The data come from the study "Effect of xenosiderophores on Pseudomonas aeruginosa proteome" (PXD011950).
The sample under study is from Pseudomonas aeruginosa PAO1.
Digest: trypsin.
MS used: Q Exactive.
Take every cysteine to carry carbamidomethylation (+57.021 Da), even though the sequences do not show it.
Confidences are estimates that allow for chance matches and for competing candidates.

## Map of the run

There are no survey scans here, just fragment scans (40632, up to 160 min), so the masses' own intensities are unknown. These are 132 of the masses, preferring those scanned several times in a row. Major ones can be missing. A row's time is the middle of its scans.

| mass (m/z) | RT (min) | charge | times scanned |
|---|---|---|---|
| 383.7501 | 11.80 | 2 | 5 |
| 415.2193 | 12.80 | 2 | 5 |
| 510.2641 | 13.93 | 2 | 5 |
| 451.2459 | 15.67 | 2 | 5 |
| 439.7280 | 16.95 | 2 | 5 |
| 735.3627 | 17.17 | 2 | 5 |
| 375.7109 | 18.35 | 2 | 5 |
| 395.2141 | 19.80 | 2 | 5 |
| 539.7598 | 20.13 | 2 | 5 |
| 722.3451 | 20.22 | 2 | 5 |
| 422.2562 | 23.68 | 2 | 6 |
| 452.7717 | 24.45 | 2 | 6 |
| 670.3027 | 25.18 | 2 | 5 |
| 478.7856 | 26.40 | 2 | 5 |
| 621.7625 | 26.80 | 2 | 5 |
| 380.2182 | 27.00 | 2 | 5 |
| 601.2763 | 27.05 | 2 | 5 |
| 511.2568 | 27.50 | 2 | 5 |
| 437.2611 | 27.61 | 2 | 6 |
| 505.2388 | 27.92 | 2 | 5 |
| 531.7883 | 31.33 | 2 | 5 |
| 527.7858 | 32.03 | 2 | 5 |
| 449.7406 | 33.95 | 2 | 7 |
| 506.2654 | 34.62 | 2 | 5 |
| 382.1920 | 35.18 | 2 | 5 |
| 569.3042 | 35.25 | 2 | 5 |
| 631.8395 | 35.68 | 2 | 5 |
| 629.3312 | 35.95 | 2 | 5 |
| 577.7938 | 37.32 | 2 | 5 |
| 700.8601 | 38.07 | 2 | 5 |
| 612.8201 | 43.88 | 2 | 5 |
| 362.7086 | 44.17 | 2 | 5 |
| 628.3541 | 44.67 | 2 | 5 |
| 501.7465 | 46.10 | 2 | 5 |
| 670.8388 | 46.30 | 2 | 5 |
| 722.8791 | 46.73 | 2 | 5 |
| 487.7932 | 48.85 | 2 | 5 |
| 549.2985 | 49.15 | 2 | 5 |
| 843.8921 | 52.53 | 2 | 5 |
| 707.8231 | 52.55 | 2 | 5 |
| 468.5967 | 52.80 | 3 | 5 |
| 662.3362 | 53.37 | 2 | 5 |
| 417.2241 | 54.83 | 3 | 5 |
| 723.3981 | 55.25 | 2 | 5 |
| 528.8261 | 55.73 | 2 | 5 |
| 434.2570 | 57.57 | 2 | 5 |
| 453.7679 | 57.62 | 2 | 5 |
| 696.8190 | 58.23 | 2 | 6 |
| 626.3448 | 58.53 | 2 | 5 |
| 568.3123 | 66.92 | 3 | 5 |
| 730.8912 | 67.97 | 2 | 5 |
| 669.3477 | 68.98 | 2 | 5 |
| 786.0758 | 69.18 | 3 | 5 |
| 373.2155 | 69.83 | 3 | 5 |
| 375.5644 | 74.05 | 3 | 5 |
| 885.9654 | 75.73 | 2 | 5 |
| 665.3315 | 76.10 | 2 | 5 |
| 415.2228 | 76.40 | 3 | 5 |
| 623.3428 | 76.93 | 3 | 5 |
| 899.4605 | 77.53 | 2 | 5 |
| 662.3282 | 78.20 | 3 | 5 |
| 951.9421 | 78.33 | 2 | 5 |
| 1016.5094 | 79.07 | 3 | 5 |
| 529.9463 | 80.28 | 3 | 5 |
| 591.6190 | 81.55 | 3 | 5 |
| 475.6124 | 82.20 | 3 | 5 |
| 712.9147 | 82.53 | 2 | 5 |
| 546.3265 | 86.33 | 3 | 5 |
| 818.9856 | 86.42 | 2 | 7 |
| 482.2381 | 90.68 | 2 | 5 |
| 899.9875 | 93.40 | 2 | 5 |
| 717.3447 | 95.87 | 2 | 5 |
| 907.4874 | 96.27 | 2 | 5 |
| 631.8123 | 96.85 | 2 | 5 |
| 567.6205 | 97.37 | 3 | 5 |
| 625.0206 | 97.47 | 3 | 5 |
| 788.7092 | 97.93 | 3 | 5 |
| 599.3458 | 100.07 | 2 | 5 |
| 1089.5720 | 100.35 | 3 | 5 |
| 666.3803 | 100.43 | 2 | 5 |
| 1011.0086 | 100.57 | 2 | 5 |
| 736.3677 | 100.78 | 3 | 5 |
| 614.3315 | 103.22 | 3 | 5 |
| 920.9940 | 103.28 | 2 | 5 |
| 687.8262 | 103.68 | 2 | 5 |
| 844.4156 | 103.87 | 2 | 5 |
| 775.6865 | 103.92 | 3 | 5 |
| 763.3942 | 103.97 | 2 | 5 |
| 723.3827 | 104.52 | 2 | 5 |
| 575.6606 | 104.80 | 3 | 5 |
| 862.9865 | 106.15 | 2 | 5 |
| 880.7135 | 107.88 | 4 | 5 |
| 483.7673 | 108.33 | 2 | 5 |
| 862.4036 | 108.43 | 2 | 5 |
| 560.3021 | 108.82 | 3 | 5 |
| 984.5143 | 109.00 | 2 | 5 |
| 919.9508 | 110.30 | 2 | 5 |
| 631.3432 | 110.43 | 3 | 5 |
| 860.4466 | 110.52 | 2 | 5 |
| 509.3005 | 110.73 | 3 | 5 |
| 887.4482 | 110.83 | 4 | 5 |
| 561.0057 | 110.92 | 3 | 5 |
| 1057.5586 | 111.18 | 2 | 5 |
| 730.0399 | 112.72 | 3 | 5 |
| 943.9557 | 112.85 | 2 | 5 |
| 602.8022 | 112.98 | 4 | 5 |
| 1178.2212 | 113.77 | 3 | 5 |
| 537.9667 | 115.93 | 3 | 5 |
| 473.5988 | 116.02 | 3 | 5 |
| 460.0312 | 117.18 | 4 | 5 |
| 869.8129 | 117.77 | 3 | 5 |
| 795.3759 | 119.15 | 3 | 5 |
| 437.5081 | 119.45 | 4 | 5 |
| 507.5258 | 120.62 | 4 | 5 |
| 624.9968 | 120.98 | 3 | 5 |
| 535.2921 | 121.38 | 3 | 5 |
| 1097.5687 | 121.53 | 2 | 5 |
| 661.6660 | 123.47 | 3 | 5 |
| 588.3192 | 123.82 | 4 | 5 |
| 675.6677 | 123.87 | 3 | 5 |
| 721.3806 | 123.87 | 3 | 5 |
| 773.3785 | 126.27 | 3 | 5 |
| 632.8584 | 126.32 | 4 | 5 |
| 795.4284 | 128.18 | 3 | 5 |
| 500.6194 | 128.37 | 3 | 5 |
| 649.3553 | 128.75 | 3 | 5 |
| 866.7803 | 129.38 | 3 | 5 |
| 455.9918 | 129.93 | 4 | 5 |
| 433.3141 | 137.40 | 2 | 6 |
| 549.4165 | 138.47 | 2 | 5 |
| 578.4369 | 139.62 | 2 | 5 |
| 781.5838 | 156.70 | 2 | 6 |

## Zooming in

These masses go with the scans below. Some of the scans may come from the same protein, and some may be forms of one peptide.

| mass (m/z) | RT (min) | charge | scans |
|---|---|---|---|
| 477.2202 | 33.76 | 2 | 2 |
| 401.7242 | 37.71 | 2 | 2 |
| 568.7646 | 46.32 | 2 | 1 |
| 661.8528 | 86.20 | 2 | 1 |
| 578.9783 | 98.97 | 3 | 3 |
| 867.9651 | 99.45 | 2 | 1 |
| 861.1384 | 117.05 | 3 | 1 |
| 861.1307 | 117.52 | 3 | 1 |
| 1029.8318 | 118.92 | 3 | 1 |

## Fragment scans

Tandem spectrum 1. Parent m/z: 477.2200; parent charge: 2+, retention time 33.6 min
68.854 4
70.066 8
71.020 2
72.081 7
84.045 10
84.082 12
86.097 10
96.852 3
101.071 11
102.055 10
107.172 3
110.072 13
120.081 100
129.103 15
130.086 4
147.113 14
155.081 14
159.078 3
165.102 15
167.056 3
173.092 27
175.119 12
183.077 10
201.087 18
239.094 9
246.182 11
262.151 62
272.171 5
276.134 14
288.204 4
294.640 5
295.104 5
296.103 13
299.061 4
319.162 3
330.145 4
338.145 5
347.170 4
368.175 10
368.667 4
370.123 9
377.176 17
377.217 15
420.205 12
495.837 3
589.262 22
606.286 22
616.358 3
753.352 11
Matched peaks: 175.119 y1, 262.151 y2, 377.176 y3, 606.286 y5, 753.352 y6, 201.087 b2, 589.262 y5-NH3, 294.640 y5-H2O++, 368.175 y6-H2O++, 368.667 y6-NH3++, 183.077 b2-H2O, 330.145 b3-H2O, 102.055 a1, 173.092 a2, 276.134 internal FQ, 347.170 internal AFQ, 84.045 imm(E-H2O), 101.071 imm(Q), 120.081 imm(F)
Ranking:
- EAFQTDSR, secure, 99%

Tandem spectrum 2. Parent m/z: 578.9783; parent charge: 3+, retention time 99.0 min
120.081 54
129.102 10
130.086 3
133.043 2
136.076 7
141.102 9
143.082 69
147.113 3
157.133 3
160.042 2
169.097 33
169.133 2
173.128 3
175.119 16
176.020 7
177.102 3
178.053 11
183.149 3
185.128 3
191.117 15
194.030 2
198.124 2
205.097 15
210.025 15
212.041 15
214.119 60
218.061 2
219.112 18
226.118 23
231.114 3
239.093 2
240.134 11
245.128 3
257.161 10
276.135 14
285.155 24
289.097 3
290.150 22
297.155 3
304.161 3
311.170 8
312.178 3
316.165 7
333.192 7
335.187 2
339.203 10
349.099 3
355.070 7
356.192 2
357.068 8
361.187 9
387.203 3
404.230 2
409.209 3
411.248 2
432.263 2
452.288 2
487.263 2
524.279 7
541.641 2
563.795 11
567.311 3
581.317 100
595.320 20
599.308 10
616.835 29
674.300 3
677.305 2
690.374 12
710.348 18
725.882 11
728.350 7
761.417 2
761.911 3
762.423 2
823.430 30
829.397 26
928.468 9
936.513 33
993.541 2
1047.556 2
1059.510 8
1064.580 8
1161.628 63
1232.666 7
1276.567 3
Matched peaks: 175.119 y1, 304.161 y2, 595.320 y4, 710.348 y5, 823.430 y6, 936.513 y7, 1064.580 y8, 1161.628 y9, 581.317 y9++, 1232.666 y10, 616.835 y10++, 690.374 y11++, 725.882 y12++, 761.417 y13++, 143.082 b2, 214.119 b3, 285.155 b4, 356.192 b5, 1047.556 y8-NH3, 524.279 y8-NH3++, 257.161 a4, 141.102 internal AP-CO, 169.097 internal AP, 191.117 internal AF-CO, 198.124 internal PQ-CO, 219.112 internal AF, 226.118 internal PQ, 290.150 internal AAF, 297.155 internal APQ, 316.165 internal FAP, 339.203 internal PQL, 361.187 internal AAAF, 387.203 internal AFAP, 452.288 internal PQLL, 567.311 internal PQLLD, 120.081 imm(F), 136.076 imm(Y)
Ranking:
- AAAAAFAPQLLDYKER, secure, 99%

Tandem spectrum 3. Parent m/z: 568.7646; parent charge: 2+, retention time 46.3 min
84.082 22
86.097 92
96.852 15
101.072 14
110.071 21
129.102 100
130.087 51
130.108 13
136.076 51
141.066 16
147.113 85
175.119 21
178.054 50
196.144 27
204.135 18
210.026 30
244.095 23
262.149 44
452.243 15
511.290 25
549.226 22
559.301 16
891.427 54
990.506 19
Matched peaks: no ion series assigned
Ranking: no peptide assigned

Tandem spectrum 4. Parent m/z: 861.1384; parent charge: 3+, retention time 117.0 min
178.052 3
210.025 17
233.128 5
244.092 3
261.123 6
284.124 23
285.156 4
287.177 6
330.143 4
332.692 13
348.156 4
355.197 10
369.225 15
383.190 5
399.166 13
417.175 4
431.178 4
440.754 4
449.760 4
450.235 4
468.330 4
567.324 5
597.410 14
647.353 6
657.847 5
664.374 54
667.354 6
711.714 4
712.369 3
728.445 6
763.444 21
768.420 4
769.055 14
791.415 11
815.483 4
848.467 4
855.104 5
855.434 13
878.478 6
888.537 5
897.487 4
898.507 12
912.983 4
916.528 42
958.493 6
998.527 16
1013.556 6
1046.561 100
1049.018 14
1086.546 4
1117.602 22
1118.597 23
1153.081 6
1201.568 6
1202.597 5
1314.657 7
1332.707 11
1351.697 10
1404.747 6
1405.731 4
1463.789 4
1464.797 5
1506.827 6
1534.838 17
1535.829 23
Matched peaks: 369.225 y3, 567.324 y5, 664.374 y6, 332.692 y6++, 763.444 y7, 878.478 y8, 1046.561 y10, 1117.602 y11, 1404.747 y14, 597.410 b5, 728.445 b6, 815.483 b7, 916.528 b8, 1463.789 b13, 1534.838 b14, 647.353 y6-NH3, 898.507 b8-H2O, 449.760 b8-H2O++, 1332.707 b12-H2O, 667.354 b12-NH3++, 998.527 b19-H2O++, 888.537 a8, 1506.827 a14, 233.128 internal PY-CO, 261.123 internal PY, 284.124 internal PAD, 330.143 internal PYS-H2O, 348.156 internal PYS, 383.190 internal PADV, 1118.597 y11 isotope, 1464.797 b13 isotope, 1535.829 b14 isotope
Ranking:
- RILTIMSTPYSSLAPADVPPTPPR picked at isotope +1, secure, 99%

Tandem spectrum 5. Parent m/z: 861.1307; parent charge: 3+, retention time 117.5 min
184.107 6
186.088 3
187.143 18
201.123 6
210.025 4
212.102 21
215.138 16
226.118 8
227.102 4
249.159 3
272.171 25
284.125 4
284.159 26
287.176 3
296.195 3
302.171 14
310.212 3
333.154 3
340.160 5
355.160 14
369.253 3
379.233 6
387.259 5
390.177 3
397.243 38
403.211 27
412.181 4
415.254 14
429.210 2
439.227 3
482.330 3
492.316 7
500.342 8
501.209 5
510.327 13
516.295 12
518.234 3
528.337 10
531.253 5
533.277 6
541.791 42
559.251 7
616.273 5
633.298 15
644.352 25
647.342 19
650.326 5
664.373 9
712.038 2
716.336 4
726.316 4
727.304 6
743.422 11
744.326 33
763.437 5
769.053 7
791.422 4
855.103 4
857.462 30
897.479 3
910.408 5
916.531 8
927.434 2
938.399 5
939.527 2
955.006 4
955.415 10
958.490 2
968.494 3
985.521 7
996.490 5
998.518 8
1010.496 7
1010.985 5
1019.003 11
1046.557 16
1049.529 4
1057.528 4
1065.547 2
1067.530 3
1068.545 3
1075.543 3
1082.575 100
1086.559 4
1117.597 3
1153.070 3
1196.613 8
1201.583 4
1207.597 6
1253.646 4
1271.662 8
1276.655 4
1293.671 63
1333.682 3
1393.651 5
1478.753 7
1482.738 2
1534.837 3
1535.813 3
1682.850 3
Matched peaks: 272.171 y2, 664.373 y6, 763.437 y7, 1046.557 y10, 1117.597 y11, 916.531 b8, 1534.837 b14, 647.342 y6-NH3, 1333.682 b12-NH3, 998.518 b19-H2O++
Ranking:
- RILTIMSTPYSSLAPADVPPTPPR picked at isotope +1, outside chance, 35%

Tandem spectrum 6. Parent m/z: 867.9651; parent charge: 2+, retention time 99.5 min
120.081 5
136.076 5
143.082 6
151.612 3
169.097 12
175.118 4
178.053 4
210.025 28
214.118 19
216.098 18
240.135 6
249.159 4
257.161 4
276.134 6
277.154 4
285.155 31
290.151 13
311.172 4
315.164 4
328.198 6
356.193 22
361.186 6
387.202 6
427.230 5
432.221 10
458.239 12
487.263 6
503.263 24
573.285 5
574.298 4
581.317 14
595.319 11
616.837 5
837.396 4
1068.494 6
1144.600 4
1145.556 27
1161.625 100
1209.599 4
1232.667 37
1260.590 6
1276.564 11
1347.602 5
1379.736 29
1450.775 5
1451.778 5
The same neutral mass as scan 2, at another charge and at about the same time. The peaks in common include that scan's b4, b5, y1, y4, y9, y9++, y10 and y10++.
Matched peaks: 175.118 y1, 595.319 y4, 1161.625 y9, 581.317 y9++, 1232.667 y10, 616.837 y10++, 1379.736 y11, 1450.775 y12, 143.082 b2, 214.118 b3, 285.155 b4, 356.193 b5, 503.263 b6, 574.298 b7, 1144.600 y9-NH3, 257.161 a4, 328.198 a5, 169.097 internal AP, 290.151 internal AAF, 361.186 internal AAAF, 387.202 internal AFAP, 120.081 imm(F), 136.076 imm(Y), 1451.778 y12 isotope
Ranking:
- AAAAAFAPQLLDYKER, secure, 99%

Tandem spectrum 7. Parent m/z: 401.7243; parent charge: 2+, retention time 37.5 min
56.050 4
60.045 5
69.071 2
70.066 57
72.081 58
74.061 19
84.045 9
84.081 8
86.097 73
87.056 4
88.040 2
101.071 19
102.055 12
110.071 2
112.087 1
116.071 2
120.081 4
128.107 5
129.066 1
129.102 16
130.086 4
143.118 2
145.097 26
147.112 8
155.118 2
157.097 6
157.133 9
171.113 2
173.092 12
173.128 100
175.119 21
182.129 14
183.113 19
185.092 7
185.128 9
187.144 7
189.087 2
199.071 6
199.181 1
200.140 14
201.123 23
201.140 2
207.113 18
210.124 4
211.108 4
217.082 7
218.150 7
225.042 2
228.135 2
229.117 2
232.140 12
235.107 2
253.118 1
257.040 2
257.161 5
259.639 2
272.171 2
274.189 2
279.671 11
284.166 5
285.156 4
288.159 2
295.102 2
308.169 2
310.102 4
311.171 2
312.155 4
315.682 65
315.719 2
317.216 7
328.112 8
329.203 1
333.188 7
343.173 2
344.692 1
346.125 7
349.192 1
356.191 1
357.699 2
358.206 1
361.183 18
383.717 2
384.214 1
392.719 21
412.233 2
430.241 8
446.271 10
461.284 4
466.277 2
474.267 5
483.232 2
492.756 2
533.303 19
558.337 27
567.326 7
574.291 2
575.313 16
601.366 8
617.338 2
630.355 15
Matched peaks: 175.119 y1, 232.140 y2, 333.188 y3, 446.271 y4, 533.303 y5, 630.355 y6, 315.682 y6++, 173.092 b2, 74.061 a1, 145.097 a2, 392.719 prec-H2O++, 60.045 imm(S), 70.066 imm(P), 86.097 imm(L/I), 112.087 imm(R-NH3)
Ranking:
- TAPSLTGR, secure, 99%

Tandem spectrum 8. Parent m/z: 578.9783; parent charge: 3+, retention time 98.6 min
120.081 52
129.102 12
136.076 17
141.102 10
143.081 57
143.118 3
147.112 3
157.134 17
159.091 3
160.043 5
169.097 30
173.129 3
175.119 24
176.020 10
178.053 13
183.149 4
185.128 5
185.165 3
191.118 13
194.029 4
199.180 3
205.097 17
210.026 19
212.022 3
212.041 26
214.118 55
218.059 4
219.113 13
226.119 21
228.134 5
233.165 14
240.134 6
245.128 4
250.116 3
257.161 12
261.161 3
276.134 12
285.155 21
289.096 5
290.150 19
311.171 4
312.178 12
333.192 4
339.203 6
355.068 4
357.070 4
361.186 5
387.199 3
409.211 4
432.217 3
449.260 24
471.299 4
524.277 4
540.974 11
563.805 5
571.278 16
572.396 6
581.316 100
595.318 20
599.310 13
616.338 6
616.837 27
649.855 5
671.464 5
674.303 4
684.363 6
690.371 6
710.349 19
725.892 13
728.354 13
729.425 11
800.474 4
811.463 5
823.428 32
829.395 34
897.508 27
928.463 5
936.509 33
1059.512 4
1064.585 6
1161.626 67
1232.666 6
Same precursor as scan 2 and at about the same time. The peaks in common include scan 2's y7, y8, y9, y9++, y10, y10++, y11++ and y12++.
Matched peaks: 175.119 y1, 595.318 y4, 710.349 y5, 823.428 y6, 936.509 y7, 1064.585 y8, 1161.626 y9, 581.316 y9++, 1232.666 y10, 616.837 y10++, 690.371 y11++, 725.892 y12++, 143.081 b2, 214.118 b3, 285.155 b4, 524.277 y8-NH3++, 257.161 a4, 141.102 internal AP-CO, 169.097 internal AP, 191.118 internal AF-CO, 219.113 internal AF, 226.119 internal PQ, 290.150 internal AAF, 339.203 internal PQL, 361.186 internal AAAF, 120.081 imm(F), 136.076 imm(Y)
Ranking:
- AAAAAFAPQLLDYKER, secure, 99%

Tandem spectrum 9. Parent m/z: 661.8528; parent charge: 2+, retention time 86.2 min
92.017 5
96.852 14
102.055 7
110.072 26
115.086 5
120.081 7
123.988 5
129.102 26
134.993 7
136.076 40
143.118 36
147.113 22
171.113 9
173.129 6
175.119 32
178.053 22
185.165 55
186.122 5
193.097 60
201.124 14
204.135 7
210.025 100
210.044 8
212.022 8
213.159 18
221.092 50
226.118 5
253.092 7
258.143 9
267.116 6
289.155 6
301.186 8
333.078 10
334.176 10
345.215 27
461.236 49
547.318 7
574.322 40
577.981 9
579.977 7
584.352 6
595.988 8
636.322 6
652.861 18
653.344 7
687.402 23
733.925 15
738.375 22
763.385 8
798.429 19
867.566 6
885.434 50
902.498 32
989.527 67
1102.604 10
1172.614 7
Matched peaks: 147.113 y1, 461.236 y4, 574.322 y5, 687.402 y6, 902.498 y8, 989.527 y9, 1102.604 y10, 221.092 b2, 334.176 b3, 129.102 y1-H2O, 258.143 y2-H2O, 798.429 y7-NH3, 193.097 a2, 653.344 prec-NH3++, 143.118 internal LG-CO, 171.113 internal LG, 173.129 internal LS-CO, 201.124 internal LS, 102.055 imm(E), 136.076 imm(Y)
Ranking:
- GYLSSQILGQEK, secure, 99%

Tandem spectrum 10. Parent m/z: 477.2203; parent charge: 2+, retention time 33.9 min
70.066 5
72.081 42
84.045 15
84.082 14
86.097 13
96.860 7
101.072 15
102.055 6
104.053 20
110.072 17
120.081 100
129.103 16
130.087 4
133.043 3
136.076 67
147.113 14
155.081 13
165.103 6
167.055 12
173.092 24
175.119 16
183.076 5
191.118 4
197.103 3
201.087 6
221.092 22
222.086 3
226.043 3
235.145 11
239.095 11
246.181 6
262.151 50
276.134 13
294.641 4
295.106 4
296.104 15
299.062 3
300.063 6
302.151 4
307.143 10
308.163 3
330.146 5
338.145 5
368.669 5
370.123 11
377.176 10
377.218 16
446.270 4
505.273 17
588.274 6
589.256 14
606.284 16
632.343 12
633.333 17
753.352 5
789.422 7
Same precursor as scan 1 and at about the same time. Recurring here: scan 1's b2, y1, y2, y3, y5 and y6.
Matched peaks: 175.119 y1, 262.151 y2, 377.176 y3, 606.284 y5, 753.352 y6, 201.087 b2, 588.274 y5-H2O, 589.256 y5-NH3, 294.641 y5-H2O++, 368.669 y6-NH3++, 183.076 b2-H2O, 330.146 b3-H2O, 102.055 a1, 173.092 a2, 84.045 imm(E-H2O), 101.072 imm(Q), 120.081 imm(F)
Ranking:
- EAFQTDSR, secure, 99%

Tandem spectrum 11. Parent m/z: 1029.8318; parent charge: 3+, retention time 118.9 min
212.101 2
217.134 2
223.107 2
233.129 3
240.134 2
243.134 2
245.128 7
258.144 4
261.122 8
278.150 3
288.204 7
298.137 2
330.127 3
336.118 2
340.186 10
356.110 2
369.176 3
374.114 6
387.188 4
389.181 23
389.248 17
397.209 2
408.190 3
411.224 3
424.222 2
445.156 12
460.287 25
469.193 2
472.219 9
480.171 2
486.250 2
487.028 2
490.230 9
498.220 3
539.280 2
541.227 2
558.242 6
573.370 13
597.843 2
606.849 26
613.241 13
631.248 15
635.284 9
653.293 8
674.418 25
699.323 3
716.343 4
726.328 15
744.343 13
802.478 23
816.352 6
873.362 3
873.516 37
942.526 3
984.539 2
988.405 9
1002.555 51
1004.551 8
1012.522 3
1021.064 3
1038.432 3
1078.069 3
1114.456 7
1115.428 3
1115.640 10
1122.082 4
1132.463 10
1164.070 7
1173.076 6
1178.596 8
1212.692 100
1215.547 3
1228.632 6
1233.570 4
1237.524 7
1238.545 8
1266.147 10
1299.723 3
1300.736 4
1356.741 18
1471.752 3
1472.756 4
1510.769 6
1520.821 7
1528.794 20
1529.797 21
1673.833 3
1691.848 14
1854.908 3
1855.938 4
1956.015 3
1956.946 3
Matched peaks: 288.204 y2, 389.248 y3, 460.287 y4, 573.370 y5, 674.418 y6, 802.478 y7, 873.516 y8, 1002.555 y9, 1115.640 y10, 1212.692 y11, 606.849 y11++, 1299.723 y12, 1356.741 y13, 1471.752 y14, 1528.794 y15, 1691.848 y16, 1854.908 y17, 258.144 b3, 387.188 b4, 631.248 b6, 744.343 b7, 1233.570 b11, 984.539 y9-H2O, 597.843 y11-H2O++, 1510.769 y15-H2O, 1673.833 y16-H2O, 1164.070 y21-NH3++, 240.134 b3-H2O, 369.176 b4-H2O, 498.220 b5-H2O, 613.241 b6-H2O, 726.328 b7-H2O, 1215.547 b11-H2O, 716.343 a7, 233.129 internal PY-CO, 243.134 internal IE, 261.122 internal PY, 330.127 internal AEE, 336.118 internal YGD, 340.186 internal PIE, 389.181 internal PYQ, 411.224 internal PIEA, 445.156 internal AEED, 490.230 internal PYQT, 539.280 internal PIEAQ, 653.293 internal PYQTY, 816.352 internal PYQTYY, 1300.736 y12 isotope, 1472.756 y14 isotope, 1529.797 y15 isotope
Ranking:
- SVAEEDLPYQTYYGDGSPIEAQTLATIR, secure, 99%

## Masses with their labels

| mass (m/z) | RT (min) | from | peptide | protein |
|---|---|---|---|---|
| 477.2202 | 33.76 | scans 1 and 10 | EAFQTDSR | ambC |
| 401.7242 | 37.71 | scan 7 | TAPSLTGR | ambC |
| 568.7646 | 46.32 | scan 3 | unknown | - |
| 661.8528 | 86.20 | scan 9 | GYLSSQILGQEK | MoxR family ATPase (Q9HZD8) |
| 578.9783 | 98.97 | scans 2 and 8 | AAAAAFAPQLLDYKER | ambC |
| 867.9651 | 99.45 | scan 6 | AAAAAFAPQLLDYKER | ambC |
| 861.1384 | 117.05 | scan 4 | RILTIMSTPYSSLAPADVPPTPPR picked at isotope +1 | ambC |
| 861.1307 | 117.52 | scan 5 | RILTIMSTPYSSLAPADVPPTPPR picked at isotope +1 (only a guess) | ambC, if the peptide is right |
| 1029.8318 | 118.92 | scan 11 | SVAEEDLPYQTYYGDGSPIEAQTLATIR | ambC |

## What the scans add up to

- Scans 1, 2, 4, 6, 7, 8, 10 and 11: 5 peptides of AmbC (ambC, Q9I1H1). These scans cover residues 4-11, 87-102, 196-203, 268-295 and 332-355 of its 362 residues. Scan 5 may belong here too.